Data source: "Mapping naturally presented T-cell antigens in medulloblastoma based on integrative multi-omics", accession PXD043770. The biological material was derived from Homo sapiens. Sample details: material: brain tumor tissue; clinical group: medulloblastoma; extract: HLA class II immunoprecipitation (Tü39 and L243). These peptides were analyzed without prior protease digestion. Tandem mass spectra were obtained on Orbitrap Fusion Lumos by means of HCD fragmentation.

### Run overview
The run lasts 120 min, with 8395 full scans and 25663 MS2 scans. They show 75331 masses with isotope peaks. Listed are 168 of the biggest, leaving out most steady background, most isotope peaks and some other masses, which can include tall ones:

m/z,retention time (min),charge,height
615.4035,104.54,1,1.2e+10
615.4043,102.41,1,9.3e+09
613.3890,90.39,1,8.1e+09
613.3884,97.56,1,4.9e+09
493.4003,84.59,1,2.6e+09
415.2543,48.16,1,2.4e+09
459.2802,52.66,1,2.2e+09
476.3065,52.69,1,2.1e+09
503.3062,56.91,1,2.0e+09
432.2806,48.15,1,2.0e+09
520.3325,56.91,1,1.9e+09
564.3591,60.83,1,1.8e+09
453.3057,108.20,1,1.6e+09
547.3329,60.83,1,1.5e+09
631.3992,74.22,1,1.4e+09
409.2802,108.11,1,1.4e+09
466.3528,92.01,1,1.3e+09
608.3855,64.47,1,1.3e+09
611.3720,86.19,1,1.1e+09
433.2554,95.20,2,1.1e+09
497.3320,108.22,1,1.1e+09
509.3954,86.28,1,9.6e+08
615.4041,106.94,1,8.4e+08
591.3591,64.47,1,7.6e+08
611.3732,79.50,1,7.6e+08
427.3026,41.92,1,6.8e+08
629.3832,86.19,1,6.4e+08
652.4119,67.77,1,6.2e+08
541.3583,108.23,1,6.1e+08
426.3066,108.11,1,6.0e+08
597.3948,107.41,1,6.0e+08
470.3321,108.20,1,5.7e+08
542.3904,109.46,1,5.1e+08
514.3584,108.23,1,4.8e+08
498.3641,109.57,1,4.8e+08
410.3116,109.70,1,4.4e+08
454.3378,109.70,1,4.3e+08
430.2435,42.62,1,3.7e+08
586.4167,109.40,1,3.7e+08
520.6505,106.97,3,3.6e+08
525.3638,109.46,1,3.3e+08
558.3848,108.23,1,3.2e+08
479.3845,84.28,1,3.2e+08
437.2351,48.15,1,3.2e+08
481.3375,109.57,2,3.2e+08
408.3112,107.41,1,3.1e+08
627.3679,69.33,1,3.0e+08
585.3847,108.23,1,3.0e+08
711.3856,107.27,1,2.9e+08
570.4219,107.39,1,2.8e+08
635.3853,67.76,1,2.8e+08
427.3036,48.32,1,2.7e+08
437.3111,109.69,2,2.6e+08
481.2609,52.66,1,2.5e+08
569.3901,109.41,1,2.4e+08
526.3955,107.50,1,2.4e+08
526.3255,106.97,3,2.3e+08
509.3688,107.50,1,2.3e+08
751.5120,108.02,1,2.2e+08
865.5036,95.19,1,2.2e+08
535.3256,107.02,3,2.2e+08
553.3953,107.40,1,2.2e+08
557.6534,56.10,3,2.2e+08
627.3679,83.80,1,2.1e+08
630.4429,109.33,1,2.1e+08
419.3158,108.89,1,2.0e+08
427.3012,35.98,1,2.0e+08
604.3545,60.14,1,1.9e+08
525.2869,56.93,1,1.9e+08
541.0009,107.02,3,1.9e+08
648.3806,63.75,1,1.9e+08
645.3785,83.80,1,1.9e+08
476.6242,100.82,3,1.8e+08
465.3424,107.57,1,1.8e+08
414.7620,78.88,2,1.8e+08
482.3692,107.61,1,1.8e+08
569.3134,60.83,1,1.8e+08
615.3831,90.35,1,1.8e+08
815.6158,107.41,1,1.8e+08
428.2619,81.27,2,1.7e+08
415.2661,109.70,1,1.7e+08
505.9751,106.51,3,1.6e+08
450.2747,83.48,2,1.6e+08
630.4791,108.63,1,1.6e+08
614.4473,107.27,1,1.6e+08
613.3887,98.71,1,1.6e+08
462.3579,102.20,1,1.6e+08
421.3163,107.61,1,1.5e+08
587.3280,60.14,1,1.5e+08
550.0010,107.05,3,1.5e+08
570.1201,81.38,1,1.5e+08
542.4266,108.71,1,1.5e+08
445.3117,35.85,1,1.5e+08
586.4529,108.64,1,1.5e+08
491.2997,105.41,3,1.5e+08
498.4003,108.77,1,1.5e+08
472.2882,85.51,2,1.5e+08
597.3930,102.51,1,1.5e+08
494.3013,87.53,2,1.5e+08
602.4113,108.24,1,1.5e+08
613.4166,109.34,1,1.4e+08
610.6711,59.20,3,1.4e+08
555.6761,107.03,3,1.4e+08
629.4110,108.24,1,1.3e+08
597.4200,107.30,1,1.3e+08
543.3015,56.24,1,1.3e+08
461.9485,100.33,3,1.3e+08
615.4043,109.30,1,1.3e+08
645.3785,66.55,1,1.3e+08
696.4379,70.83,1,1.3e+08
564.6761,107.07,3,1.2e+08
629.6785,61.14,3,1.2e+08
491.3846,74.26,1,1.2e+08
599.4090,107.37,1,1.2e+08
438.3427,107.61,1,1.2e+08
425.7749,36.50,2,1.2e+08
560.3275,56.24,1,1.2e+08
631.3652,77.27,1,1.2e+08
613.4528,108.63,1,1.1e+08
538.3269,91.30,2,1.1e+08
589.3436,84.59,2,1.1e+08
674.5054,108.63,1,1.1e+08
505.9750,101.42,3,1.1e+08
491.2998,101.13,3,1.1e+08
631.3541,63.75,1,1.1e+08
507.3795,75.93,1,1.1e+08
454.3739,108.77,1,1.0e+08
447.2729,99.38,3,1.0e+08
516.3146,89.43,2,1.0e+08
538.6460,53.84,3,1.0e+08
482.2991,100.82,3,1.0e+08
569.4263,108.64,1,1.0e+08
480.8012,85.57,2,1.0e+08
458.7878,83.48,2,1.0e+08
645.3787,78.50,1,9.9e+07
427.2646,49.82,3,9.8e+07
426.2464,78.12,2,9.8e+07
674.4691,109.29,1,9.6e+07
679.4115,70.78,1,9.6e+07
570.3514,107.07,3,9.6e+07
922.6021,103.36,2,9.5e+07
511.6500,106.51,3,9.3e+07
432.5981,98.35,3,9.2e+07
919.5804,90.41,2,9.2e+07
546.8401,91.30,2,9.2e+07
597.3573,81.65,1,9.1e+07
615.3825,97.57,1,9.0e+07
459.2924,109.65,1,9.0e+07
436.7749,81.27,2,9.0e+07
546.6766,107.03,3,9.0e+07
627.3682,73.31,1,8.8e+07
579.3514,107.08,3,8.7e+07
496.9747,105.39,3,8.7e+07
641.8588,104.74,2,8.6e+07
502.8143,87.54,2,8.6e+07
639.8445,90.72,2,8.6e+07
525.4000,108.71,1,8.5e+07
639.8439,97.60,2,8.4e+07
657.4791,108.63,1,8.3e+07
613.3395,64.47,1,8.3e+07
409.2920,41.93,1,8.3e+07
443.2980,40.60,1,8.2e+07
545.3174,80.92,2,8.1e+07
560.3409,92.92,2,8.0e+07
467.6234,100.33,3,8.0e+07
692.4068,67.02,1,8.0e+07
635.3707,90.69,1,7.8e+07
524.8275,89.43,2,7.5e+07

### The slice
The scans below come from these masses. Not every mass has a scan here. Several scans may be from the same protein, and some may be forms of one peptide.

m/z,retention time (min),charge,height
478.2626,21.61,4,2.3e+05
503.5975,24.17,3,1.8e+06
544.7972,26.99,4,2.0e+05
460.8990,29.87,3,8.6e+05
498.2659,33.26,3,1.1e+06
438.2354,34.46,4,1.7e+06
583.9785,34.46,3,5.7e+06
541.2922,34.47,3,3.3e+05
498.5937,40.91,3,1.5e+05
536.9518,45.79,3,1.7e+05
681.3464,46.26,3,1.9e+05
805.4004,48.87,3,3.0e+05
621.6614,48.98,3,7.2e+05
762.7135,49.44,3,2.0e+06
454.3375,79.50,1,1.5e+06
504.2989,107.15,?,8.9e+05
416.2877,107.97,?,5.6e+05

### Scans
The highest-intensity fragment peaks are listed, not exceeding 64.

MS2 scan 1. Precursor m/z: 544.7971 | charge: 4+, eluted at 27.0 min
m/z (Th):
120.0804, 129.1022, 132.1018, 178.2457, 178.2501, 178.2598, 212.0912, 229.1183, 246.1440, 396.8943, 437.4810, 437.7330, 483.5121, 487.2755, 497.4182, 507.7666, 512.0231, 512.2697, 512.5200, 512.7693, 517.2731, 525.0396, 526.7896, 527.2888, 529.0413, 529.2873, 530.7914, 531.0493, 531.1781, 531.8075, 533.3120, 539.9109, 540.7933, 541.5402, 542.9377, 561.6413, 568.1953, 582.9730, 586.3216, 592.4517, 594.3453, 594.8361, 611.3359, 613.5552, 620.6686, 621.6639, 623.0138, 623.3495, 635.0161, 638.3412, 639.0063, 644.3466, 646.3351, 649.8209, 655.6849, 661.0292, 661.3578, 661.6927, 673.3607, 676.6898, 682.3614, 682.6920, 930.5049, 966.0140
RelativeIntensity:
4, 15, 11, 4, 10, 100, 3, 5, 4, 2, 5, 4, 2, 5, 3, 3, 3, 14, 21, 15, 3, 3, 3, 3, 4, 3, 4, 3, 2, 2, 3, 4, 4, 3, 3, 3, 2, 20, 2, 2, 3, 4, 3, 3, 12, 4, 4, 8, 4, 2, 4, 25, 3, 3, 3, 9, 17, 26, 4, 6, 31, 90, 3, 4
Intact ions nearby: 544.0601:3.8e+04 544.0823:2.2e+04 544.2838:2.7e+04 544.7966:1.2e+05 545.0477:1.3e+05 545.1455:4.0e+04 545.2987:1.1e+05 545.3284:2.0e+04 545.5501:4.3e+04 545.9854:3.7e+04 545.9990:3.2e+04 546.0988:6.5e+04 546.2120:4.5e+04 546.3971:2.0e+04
First choice: HRM(+15.99)KKYLSKTGREDIANL (highly likely)
Source protein: Aconitate hydratase, mitochondrial (ACO2, Q99798)
Identified fragments:
m/z 132.10: y1+
m/z 229.12: y2-NH3+
m/z 246.14: y2+
m/z 396.89: b9+++
m/z 487.28: b7++
m/z 530.79: b8++
m/z 582.97: b14+++
m/z 586.32: b9-NH3++
m/z 594.84: b9++
m/z 620.67: b15+++
m/z 644.35: b16+++
m/z 682.36: b17+++
m/z 930.50: b15++
m/z 966.01: b16++

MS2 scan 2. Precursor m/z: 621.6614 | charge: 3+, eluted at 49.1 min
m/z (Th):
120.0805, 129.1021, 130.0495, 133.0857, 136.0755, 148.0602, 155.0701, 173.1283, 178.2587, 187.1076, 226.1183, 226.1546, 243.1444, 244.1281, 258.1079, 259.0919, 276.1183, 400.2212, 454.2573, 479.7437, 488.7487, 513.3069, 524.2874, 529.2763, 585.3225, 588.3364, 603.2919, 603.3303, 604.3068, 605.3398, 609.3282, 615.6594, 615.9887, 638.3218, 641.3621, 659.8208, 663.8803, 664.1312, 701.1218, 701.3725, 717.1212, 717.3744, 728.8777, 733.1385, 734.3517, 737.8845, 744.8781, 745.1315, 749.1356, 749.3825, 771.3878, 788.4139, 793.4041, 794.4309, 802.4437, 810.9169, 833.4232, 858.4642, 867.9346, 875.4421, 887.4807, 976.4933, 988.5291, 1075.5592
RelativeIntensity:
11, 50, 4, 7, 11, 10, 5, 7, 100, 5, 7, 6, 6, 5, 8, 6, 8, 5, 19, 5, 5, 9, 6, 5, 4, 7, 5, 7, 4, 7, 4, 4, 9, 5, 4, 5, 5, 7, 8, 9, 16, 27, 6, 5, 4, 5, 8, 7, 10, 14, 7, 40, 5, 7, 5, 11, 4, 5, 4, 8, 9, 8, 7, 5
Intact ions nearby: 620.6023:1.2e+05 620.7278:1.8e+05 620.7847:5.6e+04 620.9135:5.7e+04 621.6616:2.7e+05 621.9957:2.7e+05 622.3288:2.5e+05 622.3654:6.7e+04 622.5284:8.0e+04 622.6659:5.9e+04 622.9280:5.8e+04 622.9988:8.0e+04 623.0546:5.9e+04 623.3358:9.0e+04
First choice: KNPKFMETVAEKALQE (almost certain)
Source protein: Clusterin (CLU, P10909)
Identified fragments:
m/z 120.08: Imm-F
m/z 130.05: y1-H2O+
m/z 148.06: y1+
m/z 226.12: b2-NH3+
m/z 243.14: b2+
m/z 258.11: y2-H2O+
m/z 259.09: y2-NH3+
m/z 276.12: y2+
m/z 400.22: int. AEKA
m/z 479.74: b8-H2O++
m/z 488.75: b8++
m/z 529.28: b9-H2O++
m/z 588.34: y5+
m/z 615.66: precursor-H2O+++
m/z 615.99: precursor-NH3+++
m/z 638.32: b11++
m/z 717.37: y6+
m/z 728.88: b13-H2O++
m/z 734.35: int. PKFMET
m/z 737.88: b13++
m/z 771.39: y7-NH3+
m/z 788.41: y7+
m/z 794.43: b14++
m/z 810.92: y14++
m/z 858.46: b15++
m/z 867.93: y15++
m/z 875.44: b7+
m/z 887.48: y8+
m/z 976.49: b8+
m/z 988.53: y9+
m/z 1075.56: b9+

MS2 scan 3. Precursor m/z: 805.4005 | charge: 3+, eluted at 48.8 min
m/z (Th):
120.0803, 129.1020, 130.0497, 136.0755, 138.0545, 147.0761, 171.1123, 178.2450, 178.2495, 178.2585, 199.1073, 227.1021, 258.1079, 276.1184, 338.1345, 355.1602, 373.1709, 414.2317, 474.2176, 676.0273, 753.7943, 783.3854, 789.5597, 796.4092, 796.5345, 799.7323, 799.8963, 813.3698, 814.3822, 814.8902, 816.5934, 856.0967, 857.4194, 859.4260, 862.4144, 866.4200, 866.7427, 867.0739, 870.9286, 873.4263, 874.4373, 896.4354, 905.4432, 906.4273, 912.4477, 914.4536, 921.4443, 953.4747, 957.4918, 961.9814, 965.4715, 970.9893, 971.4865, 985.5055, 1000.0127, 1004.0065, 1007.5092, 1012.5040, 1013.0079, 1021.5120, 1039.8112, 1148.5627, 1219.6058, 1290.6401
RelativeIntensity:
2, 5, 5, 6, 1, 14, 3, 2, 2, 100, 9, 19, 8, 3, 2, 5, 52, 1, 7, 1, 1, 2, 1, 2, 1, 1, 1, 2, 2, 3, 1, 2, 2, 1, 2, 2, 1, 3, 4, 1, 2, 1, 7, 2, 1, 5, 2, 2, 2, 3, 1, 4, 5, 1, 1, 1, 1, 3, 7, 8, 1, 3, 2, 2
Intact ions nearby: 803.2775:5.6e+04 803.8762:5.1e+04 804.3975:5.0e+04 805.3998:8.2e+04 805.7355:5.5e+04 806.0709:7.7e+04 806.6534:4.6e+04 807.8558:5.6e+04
First choice: TPSKQSNNKYAASSYLSLTPEQ (almost certain)
Source protein: Immunoglobulin lambda constant 2 (IGLC2, P0DOY2) (or a close relative)
Identified fragments:
m/z 130.05: y1-NH3+
m/z 136.08: Imm-Y
m/z 147.08: y1+
m/z 171.11: a2+
m/z 199.11: b2+
m/z 227.10: int. PE
m/z 258.11: y2-H2O+
m/z 276.12: y2+
m/z 338.13: int. SSY
m/z 355.16: y3-H2O+
m/z 373.17: y3+
m/z 414.23: b4+
m/z 474.22: y4+
m/z 814.38: b15++
m/z 814.89: b15++ isotope
m/z 862.41: b16-NH3++
m/z 870.93: b16++
m/z 905.44: b17-H2O++
m/z 914.45: b17++
m/z 961.98: b18-H2O++
m/z 970.99: b18++
m/z 971.49: b18++ isotope
m/z 985.51: b9+
m/z 1012.50: b19-H2O++
m/z 1013.01: b19-NH3++
m/z 1021.51: b19++
m/z 1148.56: b10+
m/z 1219.61: b11+
m/z 1290.64: b12+

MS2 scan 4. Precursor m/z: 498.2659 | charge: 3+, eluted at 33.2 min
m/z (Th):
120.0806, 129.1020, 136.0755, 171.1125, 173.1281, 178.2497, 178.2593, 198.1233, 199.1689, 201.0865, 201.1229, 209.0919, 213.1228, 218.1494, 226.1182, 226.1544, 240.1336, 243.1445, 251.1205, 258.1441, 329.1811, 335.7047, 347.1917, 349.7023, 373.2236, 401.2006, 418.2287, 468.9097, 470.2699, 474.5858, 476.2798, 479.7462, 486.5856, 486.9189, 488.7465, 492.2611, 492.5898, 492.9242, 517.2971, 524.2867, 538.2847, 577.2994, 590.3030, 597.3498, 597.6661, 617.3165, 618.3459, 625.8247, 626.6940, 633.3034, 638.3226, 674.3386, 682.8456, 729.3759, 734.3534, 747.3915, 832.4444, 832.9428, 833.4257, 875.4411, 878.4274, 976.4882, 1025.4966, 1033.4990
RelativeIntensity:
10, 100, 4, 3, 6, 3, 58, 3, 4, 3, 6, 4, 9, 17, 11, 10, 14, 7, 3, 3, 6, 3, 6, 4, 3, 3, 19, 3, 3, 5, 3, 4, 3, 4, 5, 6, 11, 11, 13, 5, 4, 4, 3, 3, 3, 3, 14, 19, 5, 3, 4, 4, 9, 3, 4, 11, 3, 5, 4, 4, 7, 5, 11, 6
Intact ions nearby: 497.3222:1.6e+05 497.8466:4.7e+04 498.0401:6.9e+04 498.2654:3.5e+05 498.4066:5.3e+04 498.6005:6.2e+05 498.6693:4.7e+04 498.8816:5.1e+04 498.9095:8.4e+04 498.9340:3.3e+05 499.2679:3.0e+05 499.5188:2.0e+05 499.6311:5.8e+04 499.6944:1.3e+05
Relative to scan 2, the neutral mass is about 370.19 Da lighter. Recurring here: that scan's b2+, b7+, b8+, b8++ and b11++. Moved by the same mass: scan 2's y5+ to 218.15 (y2+ here), y6+ to 347.19 (y3+ here), y7+ to 418.23 (y4+ here), y8+ to 517.30 (y5+ here), y9+ to 618.35 (y6+ here).
First choice: KNPKFMETVAEKA (almost certain)
Source protein: Clusterin (CLU, P10909)
Identified fragments:
m/z 120.08: Imm-F
m/z 171.11: int. VA
m/z 201.09: int. AE
m/z 201.12: y2-NH3+
m/z 218.15: y2+
m/z 226.12: b2-NH3+
m/z 226.15: int. PK
m/z 240.13: int. EK-H2O
m/z 243.14: b2+
m/z 258.14: int. EK
m/z 329.18: y3-H2O+
m/z 347.19: y3+
m/z 373.22: int. PKF
m/z 401.20: y4-NH3+
m/z 418.23: y4+
m/z 479.75: b8-H2O++
m/z 488.75: b8++
m/z 492.26: precursor-H2O+++
m/z 492.59: precursor-NH3+++
m/z 492.92: precursor-NH3+++ isotope
m/z 517.30: y5+
m/z 538.28: b9++
m/z 577.30: y10++
m/z 597.35: b5-H2O+
m/z 617.32: y11-NH3++
m/z 618.35: y6+
m/z 625.82: y11++
m/z 633.30: int. PKFME
m/z 638.32: b11++
m/z 674.34: y12-NH3++
m/z 682.85: y12++
m/z 729.38: b6-NH3+
m/z 734.35: int. PKFMET
m/z 747.39: y7+
m/z 875.44: b7+
m/z 878.43: y8+
m/z 976.49: b8+
m/z 1025.50: y9+

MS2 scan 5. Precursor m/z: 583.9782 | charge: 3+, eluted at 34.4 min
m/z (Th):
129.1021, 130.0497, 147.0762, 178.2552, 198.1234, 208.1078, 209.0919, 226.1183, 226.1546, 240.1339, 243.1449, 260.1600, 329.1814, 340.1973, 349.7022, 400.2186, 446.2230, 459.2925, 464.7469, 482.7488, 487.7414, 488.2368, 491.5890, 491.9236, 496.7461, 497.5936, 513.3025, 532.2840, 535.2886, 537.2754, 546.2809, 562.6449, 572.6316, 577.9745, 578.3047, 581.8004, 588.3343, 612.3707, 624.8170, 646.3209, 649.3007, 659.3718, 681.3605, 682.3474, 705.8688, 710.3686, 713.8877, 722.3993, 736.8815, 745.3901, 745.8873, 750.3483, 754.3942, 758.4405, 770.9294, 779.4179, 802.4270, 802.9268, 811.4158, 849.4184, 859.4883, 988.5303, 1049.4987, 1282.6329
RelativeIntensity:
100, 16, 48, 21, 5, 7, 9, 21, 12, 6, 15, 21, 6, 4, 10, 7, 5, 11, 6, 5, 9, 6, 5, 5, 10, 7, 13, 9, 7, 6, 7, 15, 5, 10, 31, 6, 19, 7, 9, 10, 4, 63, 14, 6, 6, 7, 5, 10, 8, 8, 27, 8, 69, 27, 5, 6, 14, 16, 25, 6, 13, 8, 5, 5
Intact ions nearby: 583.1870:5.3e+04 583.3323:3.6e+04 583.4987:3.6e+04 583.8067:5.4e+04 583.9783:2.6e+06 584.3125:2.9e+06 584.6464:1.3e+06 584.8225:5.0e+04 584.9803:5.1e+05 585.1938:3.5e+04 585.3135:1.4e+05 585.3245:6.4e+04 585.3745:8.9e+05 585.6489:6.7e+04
Against scan 2, this peptide measures about 113.05 Da lighter. Recurring here: that scan's b2+. Shifted by that mass, divided by the ion's charge: scan 2's b11++ to 581.80 (b10++ here), y14++ to 754.39 (y13++ here), y15++ to 811.42 (y14++ here).
First choice: KNPKFM(+15.99)ETVAEKALQ (almost certain)
Source protein: Clusterin (CLU, P10909)
Identified fragments:
m/z 130.05: y1-NH3+
m/z 147.08: y1+
m/z 226.12: b2-NH3+
m/z 226.15: int. PK
m/z 243.14: b2+
m/z 260.16: y2+
m/z 329.18: int. AEK
m/z 340.20: b3+
m/z 400.22: int. AEKA
m/z 446.22: b7++
m/z 459.29: y4+
m/z 487.74: b8-H2O++
m/z 488.24: b8-NH3++
m/z 496.75: b8++
m/z 537.28: b9-H2O++
m/z 546.28: b9++
m/z 562.64: precursor-CH4SO+++
m/z 577.97: precursor-H2O+++
m/z 578.30: precursor-NH3+++
m/z 581.80: b10++
m/z 588.33: y5+
m/z 646.32: b11++
m/z 649.30: int. PKFM(+15.99)E
m/z 659.37: y6+
m/z 705.87: y12++
m/z 710.37: b12++
m/z 722.40: y13-CH4SO++
m/z 736.88: b13-H2O++
m/z 745.39: y13-H2O++
m/z 745.89: b13++
m/z 750.35: int. PKFM(+15.99)ET
m/z 754.39: y13++
m/z 758.44: y7+
m/z 779.42: y14-CH4SO++
m/z 802.43: b14++
m/z 802.93: b14++ isotope
m/z 811.42: y14++
m/z 859.49: y8+
m/z 988.53: y9+
m/z 1282.63: y11+

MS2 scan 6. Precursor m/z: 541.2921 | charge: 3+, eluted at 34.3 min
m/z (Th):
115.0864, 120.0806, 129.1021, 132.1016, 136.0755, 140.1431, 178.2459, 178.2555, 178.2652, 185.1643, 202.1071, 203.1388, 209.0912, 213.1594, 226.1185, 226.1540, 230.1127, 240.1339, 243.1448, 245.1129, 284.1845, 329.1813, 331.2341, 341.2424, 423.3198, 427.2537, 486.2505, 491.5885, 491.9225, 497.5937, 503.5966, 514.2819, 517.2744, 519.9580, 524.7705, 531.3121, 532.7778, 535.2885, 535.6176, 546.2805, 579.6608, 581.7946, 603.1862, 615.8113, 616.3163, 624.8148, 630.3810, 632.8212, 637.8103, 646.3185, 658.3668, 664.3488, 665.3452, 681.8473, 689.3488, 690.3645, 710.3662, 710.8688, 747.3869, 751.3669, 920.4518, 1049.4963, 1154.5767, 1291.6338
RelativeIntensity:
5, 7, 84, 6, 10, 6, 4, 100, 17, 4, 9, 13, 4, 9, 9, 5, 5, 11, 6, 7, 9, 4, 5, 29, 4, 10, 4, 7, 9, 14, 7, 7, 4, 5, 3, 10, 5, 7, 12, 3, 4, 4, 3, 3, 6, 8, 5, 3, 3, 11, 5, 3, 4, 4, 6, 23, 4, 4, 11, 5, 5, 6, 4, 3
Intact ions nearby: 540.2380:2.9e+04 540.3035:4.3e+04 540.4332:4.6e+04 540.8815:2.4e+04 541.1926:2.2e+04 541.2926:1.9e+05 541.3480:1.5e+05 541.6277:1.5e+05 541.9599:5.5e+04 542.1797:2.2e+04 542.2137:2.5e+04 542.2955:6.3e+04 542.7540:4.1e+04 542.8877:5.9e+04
Compared with scan 5, the neutral mass is about 128.06 Da lighter. The peaks in common include that scan's b2+, b9++, b10++, b11++ and b12++. Moved by the same mass: scan 5's y2+ to 132.10 (y1+ here), y4+ to 331.23 (y3+ here), y6+ to 531.31 (y5+ here), y7+ to 630.38 (y6+ here), y11+ to 1154.58 (y10+ here).
First choice: KNPKFM(+15.99)ETVAEKAL (almost certain)
Source protein: Clusterin (CLU, P10909)
Identified fragments:
m/z 120.08: Imm-F
m/z 132.10: y1+
m/z 203.14: y2+
m/z 226.12: b2-NH3+
m/z 243.14: b2+
m/z 329.18: int. AEK
m/z 331.23: y3+
m/z 514.28: y5-NH3+
m/z 519.96: precursor-CH4SO+++
m/z 531.31: y5+
m/z 535.29: precursor-H2O+++
m/z 535.62: precursor-NH3+++
m/z 546.28: b9++
m/z 581.79: b10++
m/z 630.38: y6+
m/z 637.81: b11-NH3++
m/z 646.32: b11++
m/z 658.37: y12-CH4SO++
m/z 681.85: y12-NH3++
m/z 690.36: y12++
m/z 710.37: b12++
m/z 710.87: b12++ isotope
m/z 747.39: y13++
m/z 1154.58: y10+
m/z 1291.63: b11+

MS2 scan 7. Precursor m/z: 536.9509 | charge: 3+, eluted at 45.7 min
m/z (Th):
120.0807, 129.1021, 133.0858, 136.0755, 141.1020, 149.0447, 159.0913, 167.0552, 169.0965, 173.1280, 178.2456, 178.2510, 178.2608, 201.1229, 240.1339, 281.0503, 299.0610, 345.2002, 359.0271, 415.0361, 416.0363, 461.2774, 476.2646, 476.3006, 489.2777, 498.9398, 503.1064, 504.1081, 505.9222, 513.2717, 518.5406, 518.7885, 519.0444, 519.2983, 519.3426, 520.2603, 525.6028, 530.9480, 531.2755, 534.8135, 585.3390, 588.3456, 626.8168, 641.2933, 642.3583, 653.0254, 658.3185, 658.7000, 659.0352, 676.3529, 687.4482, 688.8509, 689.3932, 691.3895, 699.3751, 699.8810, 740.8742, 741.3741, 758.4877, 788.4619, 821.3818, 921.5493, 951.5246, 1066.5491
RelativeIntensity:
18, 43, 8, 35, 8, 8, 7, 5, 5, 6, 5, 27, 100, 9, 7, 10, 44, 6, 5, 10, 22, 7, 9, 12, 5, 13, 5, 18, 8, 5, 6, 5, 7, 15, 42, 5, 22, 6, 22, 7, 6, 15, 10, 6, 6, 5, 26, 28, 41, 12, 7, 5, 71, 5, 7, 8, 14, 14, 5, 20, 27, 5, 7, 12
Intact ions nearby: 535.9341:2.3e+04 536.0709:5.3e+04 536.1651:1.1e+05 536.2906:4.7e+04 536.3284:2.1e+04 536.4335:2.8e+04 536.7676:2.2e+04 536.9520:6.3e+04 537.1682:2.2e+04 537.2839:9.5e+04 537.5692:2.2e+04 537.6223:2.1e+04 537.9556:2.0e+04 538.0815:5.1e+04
First choice: KEVWDYVTVRKDA (almost certain)
Source protein: Retinoid-inducible serine carboxypeptidase (SCPEP1, Q9HB40)
Identified fragments:
m/z 136.08: Imm-Y
m/z 159.09: Imm-W
m/z 240.13: b2-H2O+
m/z 345.20: y6++
m/z 476.26: y8++
m/z 489.28: y4+
m/z 530.95: precursor-H2O+++
m/z 531.28: precursor-NH3+++
m/z 588.35: y5+
m/z 626.82: y10++
m/z 641.29: b5-NH3+
m/z 658.32: b5+
m/z 676.35: y11++
m/z 689.39: y6+
m/z 740.87: y12++
m/z 741.37: y12++ isotope
m/z 788.46: y7+
m/z 821.38: b6+
m/z 951.52: y8+
m/z 1066.55: y9+

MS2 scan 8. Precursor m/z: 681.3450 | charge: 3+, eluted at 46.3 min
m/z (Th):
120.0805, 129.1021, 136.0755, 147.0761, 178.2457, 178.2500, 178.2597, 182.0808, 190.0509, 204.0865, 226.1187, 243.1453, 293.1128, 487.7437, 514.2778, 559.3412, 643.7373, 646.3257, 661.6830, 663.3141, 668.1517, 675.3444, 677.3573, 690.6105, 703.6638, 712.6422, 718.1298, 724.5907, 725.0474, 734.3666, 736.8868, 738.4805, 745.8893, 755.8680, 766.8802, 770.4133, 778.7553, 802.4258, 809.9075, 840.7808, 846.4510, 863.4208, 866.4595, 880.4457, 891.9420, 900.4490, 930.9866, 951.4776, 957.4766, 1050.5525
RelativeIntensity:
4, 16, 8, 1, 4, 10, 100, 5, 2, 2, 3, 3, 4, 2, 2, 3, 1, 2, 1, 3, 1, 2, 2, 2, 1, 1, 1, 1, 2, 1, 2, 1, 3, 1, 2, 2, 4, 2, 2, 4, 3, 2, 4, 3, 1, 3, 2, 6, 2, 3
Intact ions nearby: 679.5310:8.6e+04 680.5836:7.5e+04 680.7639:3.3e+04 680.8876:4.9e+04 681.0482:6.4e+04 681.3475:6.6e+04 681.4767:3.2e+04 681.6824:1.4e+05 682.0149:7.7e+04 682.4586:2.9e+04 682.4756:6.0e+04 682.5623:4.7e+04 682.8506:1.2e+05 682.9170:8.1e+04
Against scan 5, this peptide measures about 292.10 Da heavier. Recurring here: that scan's b2+, b11++, b13++ and b14++. Shifted by that mass, divided by the ion's charge: that scan's y5+ to 880.45 (y7+ here), y6+ to 951.48 (y8+ here), y7+ to 1050.55 (y9+ here), y13++ to 900.45 (y15++ here), y14++ to 957.48 (y16++ here).
First choice: KNPKFM(+15.99)ETVAEKALQEY (almost certain)
Source protein: Clusterin (CLU, P10909)
Identified fragments:
m/z 120.08: Imm-F
m/z 136.08: Imm-Y
m/z 182.08: y1+
m/z 226.12: b2-NH3+
m/z 243.15: b2+
m/z 293.11: y2-H2O+
m/z 487.74: b8-H2O++
m/z 646.33: b11++
m/z 675.34: precursor-H2O+++
m/z 734.37: y6-NH3+
m/z 736.89: b13-H2O++
m/z 745.89: b13++
m/z 802.43: b14++
m/z 863.42: y7-NH3+
m/z 866.46: b15++
m/z 880.45: y7+
m/z 891.94: y15-NH3++
m/z 900.45: y15++
m/z 930.99: b16++
m/z 951.48: y8+
m/z 957.48: y16++
m/z 1050.55: y9+

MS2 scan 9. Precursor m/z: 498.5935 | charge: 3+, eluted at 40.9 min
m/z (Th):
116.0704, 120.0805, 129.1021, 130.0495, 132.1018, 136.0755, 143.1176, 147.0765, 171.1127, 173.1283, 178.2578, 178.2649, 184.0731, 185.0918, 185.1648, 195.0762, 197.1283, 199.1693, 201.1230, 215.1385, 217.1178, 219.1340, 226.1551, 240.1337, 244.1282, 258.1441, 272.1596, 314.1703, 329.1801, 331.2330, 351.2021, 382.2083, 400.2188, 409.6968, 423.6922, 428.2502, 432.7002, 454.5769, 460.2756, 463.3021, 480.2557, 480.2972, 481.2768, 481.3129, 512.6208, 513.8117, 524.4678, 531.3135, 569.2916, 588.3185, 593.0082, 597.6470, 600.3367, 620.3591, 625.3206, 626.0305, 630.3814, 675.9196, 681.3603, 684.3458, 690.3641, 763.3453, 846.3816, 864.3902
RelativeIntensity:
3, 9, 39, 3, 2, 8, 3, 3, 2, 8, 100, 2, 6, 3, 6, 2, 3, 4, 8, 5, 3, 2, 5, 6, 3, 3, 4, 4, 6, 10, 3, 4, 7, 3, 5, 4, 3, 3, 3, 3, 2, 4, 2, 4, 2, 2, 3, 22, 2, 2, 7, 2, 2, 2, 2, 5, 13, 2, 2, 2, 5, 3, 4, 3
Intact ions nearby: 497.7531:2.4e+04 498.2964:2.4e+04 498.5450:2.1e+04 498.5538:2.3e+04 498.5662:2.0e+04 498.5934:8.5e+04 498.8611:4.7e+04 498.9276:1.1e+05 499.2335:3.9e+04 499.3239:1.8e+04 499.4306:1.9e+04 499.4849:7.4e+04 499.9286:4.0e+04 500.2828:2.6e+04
Compared with scan 6, this peptide measures about 128.10 Da lighter. Shared peaks include scan 6's y1+, y3+, y5+, y6+ and y12++.
First choice: NPKFM(+15.99)ETVAEKAL (almost certain)
Source protein: Clusterin (CLU, P10909)
Identified fragments:
m/z 120.08: Imm-F
m/z 132.10: y1+
m/z 195.08: b2-NH3+
m/z 272.16: int. TVA
m/z 329.18: int. AEK
m/z 331.23: y3+
m/z 400.22: int. AEKA
m/z 423.69: b7-H2O++
m/z 428.25: int. VAEK
m/z 432.70: b7++
m/z 460.28: y4+
m/z 531.31: y5+
m/z 630.38: y6+
m/z 681.36: y12-H2O++
m/z 690.36: y12++
m/z 763.35: b6+
m/z 846.38: b7-H2O+
m/z 864.39: b7+

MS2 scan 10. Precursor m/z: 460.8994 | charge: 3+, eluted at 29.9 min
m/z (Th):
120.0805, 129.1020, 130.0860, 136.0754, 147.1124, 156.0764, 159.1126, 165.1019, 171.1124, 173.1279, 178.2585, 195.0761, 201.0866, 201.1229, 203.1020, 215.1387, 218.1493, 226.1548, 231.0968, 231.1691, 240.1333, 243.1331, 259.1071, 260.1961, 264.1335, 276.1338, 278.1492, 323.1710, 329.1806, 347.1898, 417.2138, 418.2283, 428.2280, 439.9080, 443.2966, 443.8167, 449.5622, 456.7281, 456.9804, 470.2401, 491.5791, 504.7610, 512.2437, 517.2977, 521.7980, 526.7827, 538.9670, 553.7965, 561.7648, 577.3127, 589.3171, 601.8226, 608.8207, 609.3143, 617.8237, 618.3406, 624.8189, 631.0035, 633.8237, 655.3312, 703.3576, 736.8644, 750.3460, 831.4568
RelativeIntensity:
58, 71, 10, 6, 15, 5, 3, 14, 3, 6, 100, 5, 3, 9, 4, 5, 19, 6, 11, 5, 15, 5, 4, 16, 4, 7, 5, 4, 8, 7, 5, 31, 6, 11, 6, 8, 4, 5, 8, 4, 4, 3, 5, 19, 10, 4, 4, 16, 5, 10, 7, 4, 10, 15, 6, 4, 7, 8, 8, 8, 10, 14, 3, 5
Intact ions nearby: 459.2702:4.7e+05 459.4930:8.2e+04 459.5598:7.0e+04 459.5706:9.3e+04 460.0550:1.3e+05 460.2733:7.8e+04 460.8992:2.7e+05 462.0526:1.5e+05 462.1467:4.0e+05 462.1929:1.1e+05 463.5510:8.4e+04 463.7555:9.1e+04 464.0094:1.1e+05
Relative to scan 9, the neutral mass is about 113.08 Da lighter. Moved by the same mass, divided by the ion's charge: scan 9's y3+ to 218.15 (y2+ here), y4+ to 347.19 (y3+ here), y5+ to 418.23 (y4+ here), y6+ to 517.30 (y5+ here), y12++ to 633.82 (y11++ here).
First choice: NPKFM(+15.99)ETVAEKA (almost certain)
Source protein: Clusterin (CLU, P10909)
Identified fragments:
m/z 120.08: Imm-F
m/z 195.08: b2-NH3+
m/z 201.12: y2-NH3+
m/z 218.15: y2+
m/z 323.17: b3-NH3+
m/z 329.18: y3-H2O+
m/z 347.19: y3+
m/z 418.23: y4+
m/z 470.24: b4-NH3+
m/z 512.24: y9-H2O++
m/z 517.30: y5+
m/z 601.82: y11-CH4SO++
m/z 618.34: y6+
m/z 624.82: y11-H2O++
m/z 633.82: y11++
m/z 750.35: int. PKFM(+15.99)ET

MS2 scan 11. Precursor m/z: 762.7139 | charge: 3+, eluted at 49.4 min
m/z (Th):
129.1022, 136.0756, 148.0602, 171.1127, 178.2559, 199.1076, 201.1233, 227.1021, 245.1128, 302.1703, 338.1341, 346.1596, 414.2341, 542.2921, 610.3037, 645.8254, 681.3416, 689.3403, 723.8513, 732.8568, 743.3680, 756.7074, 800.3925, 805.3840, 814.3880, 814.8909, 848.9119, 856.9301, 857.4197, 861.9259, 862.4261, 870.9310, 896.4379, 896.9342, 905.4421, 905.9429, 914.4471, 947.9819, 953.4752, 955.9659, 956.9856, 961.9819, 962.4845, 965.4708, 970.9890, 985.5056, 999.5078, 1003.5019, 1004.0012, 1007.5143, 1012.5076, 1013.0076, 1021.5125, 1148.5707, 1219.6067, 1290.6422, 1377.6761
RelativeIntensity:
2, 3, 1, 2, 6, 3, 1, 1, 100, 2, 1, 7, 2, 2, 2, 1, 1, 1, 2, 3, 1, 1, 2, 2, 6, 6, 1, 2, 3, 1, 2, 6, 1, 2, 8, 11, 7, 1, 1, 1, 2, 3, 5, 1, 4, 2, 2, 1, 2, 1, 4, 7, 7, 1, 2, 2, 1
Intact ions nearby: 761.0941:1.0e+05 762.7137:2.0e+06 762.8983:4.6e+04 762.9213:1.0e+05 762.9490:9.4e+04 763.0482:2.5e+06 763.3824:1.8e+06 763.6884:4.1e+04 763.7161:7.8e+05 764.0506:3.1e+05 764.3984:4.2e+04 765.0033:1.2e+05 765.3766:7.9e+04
Against scan 3, this peptide measures about 128.06 Da lighter. Recurring here: that scan's b10+, b11+, b12+, b15++, b16++, b17++, b18++ and b19++. Moved by the same mass: that scan's y2+ to 148.06 (y1+ here), y3+ to 245.11 (y2+ here), y4+ to 346.16 (y3+ here).
First choice: TPSKQSNNKYAASSYLSLTPE (almost certain)
Source protein: Immunoglobulin lambda constant 2 (IGLC2, P0DOY2) (or a close relative)
Identified fragments:
m/z 136.08: Imm-Y
m/z 148.06: y1+
m/z 171.11: a2+
m/z 199.11: b2+
m/z 201.12: int. LS
m/z 227.10: y2-H2O+
m/z 245.11: y2+
m/z 302.17: int. SLT
m/z 338.13: int. SSY
m/z 346.16: y3+
m/z 414.23: b4+
m/z 542.29: b5+
m/z 610.30: b11++
m/z 645.83: b12++
m/z 689.34: b13++
m/z 723.85: b14-H2O++
m/z 732.86: b14++
m/z 743.37: b7+
m/z 756.71: precursor-H2O+++
m/z 805.38: b15-H2O++
m/z 814.39: b15++
m/z 814.89: b15++ isotope
m/z 861.93: b16-H2O++
m/z 862.43: b16-H2O++ isotope
m/z 870.93: b16++
m/z 905.44: b17-H2O++
m/z 905.94: b17-H2O++ isotope
m/z 914.45: b17++
m/z 961.98: b18-H2O++
m/z 962.48: b18-NH3++
m/z 970.99: b18++
m/z 985.51: b9+
m/z 1012.51: b19-H2O++
m/z 1013.01: b19-NH3++
m/z 1021.51: b19++
m/z 1148.57: b10+
m/z 1219.61: b11+
m/z 1290.64: b12+
m/z 1377.68: b13+

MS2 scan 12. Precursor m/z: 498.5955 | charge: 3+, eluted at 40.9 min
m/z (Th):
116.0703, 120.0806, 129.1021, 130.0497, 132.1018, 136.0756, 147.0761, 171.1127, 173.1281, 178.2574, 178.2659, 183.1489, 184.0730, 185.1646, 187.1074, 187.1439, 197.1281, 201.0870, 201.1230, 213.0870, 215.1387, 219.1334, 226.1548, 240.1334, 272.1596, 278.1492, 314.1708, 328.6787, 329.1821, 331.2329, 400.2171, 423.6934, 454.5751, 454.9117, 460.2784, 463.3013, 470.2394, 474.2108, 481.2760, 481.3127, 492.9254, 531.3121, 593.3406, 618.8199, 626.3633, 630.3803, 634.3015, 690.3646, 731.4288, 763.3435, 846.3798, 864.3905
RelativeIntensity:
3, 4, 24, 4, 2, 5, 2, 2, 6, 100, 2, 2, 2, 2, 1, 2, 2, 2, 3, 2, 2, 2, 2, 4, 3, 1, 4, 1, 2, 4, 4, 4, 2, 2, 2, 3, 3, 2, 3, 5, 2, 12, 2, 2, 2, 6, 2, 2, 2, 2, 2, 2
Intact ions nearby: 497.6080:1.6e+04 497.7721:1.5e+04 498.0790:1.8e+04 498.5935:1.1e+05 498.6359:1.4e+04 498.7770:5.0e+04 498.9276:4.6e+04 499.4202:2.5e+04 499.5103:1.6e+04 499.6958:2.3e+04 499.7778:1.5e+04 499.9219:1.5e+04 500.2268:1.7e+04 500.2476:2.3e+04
Same precursor as scan 9 and at about the same time. The peaks in common include scan 9's b6+, b7+, y1+, y3+, y4+, y5+, y6+ and y12++.
First choice: NPKFM(+15.99)ETVAEKAL (almost certain)
Source protein: Clusterin (CLU, P10909)
Identified fragments:
m/z 120.08: Imm-F
m/z 132.10: y1+
m/z 331.23: y3+
m/z 423.69: b7-H2O++
m/z 460.28: y4+
m/z 470.24: b4-NH3+
m/z 531.31: y5+
m/z 630.38: y6+
m/z 634.30: b5+
m/z 690.36: y12++
m/z 731.43: y7+
m/z 763.34: b6+
m/z 846.38: b7-H2O+
m/z 864.39: b7+

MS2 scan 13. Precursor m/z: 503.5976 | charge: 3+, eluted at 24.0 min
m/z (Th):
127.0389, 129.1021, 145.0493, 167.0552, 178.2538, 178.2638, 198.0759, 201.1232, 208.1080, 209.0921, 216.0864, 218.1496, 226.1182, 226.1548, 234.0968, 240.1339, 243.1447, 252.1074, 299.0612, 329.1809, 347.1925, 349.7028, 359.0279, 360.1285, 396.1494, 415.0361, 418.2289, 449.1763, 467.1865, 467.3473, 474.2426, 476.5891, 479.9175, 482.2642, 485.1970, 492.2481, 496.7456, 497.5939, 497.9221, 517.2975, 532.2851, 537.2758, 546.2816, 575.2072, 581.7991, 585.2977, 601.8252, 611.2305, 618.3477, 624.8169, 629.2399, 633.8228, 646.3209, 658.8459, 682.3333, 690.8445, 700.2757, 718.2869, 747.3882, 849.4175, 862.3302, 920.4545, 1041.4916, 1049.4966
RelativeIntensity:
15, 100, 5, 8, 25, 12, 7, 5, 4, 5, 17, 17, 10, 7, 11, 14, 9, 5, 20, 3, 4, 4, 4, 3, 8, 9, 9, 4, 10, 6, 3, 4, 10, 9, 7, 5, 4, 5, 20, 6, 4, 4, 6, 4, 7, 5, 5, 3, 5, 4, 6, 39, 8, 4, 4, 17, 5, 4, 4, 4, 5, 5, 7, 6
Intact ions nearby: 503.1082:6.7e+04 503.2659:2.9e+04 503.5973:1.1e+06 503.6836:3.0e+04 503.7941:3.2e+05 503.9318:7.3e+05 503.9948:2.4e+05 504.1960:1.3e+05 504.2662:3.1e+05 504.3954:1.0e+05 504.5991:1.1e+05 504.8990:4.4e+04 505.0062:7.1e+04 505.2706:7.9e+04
Compared with scan 4, this peptide measures about 16.00 Da heavier. Recurring here: that scan's b2+, y2+, y3+, y4+, y5+, y6+ and y7+. Moved by the same mass, divided by the ion's charge: scan 4's b8++ to 496.75, b9++ to 546.28, b11++ to 646.32, y9+ to 1041.49, y10++ to 585.30.
First choice: KNPKFM(+15.99)ETVAEKA (almost certain)
Source protein: Clusterin (CLU, P10909)
Identified fragments:
m/z 201.12: y2-NH3+
m/z 218.15: y2+
m/z 226.12: b2-NH3+
m/z 243.14: b2+
m/z 329.18: y3-H2O+
m/z 347.19: y3+
m/z 418.23: y4+
m/z 482.26: precursor-CH4SO+++
m/z 496.75: b8++
m/z 497.59: precursor-H2O+++
m/z 497.92: precursor-NH3+++
m/z 517.30: y5+
m/z 537.28: b9-H2O++
m/z 546.28: b9++
m/z 581.80: b10++
m/z 585.30: y10++
m/z 601.83: y11-CH4SO++
m/z 618.35: y6+
m/z 624.82: y11-H2O++
m/z 633.82: y11++
m/z 646.32: b11++
m/z 658.85: y12-CH4SO++
m/z 682.33: y12-NH3++
m/z 690.84: y12++
m/z 747.39: y7+
m/z 1041.49: y9+

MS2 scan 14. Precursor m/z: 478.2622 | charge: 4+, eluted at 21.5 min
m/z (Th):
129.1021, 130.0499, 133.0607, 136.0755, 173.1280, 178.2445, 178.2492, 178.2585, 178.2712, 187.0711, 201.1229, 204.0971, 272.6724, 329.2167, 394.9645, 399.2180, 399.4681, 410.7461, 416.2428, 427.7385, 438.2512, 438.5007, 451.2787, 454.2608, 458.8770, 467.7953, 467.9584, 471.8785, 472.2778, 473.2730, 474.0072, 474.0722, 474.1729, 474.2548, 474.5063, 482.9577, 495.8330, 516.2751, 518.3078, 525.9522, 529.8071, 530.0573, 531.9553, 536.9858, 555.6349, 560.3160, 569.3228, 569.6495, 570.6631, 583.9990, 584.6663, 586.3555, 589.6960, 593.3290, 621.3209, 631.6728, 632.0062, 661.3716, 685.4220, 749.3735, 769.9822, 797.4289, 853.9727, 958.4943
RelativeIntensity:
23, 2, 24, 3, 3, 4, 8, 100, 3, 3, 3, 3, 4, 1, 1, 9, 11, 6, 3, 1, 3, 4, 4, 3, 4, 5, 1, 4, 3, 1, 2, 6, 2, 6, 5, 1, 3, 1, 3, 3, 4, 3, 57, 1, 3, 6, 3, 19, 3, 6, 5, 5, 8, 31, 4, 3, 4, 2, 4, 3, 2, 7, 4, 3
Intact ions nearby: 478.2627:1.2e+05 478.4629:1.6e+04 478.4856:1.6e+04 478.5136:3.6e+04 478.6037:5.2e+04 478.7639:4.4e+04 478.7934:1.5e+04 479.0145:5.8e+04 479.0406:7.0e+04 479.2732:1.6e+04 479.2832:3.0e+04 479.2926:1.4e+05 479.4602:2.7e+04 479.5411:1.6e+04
First choice: RMKKYLSKTGREDIAN (almost certain)
Source protein: Aconitate hydratase, mitochondrial (ACO2, Q99798)
Identified fragments:
m/z 133.06: y1+
m/z 136.08: Imm-Y
m/z 187.07: y2-NH3+
m/z 204.10: y2+
m/z 272.67: b4++
m/z 329.22: int. LSK
m/z 399.22: b3-NH3+
m/z 410.75: b6++
m/z 416.24: b3+
m/z 454.26: b7++
m/z 474.01: precursor-NH3++++
m/z 518.31: b8++
m/z 531.96: b13+++
m/z 560.32: b9-NH3++
m/z 569.65: b14+++
m/z 593.33: b15+++
m/z 797.43: b13++
m/z 853.97: b14++

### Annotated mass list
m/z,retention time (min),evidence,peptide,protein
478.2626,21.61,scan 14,RMKKYLSKTGREDIAN,ACO2
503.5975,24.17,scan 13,KNPKFM(+15.99)ETVAEKA,CLU
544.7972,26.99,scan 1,HRM(+15.99)KKYLSKTGREDIANL,ACO2
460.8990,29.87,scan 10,NPKFM(+15.99)ETVAEKA,CLU
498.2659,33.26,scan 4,KNPKFMETVAEKA,CLU
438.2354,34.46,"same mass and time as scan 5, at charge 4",KNPKFM(+15.99)ETVAEKALQ,CLU
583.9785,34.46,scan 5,KNPKFM(+15.99)ETVAEKALQ,CLU
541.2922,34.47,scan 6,KNPKFM(+15.99)ETVAEKAL,CLU
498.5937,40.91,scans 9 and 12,NPKFM(+15.99)ETVAEKAL,CLU
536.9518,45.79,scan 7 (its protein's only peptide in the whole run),KEVWDYVTVRKDA,SCPEP1 (rests on one peptide)
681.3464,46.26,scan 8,KNPKFM(+15.99)ETVAEKALQEY,CLU
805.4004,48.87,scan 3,TPSKQSNNKYAASSYLSLTPEQ,IGLC2 (or a close relative)
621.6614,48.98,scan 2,KNPKFMETVAEKALQE,CLU
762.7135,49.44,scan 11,TPSKQSNNKYAASSYLSLTPE,IGLC2 (or a close relative)
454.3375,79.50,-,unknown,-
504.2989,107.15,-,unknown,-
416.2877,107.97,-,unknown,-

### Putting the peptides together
- Scans 1 and 14: 2 peptides of Aconitate hydratase, mitochondrial (ACO2, Q99798). These scans cover residues 301-318 of its 780 residues.
- Scans 2, 4, 5, 6, 8, 9, 10, 12 and 13: 7 peptides of Clusterin (CLU, P10909). These scans cover residues 426-442 of its 449 residues.
- Scans 3 and 11: 2 peptides of Immunoglobulin lambda constant 2 (IGLC2, P0DOY2). These scans cover residues 57-78 of its 106 residues. Each could also come from a close relative.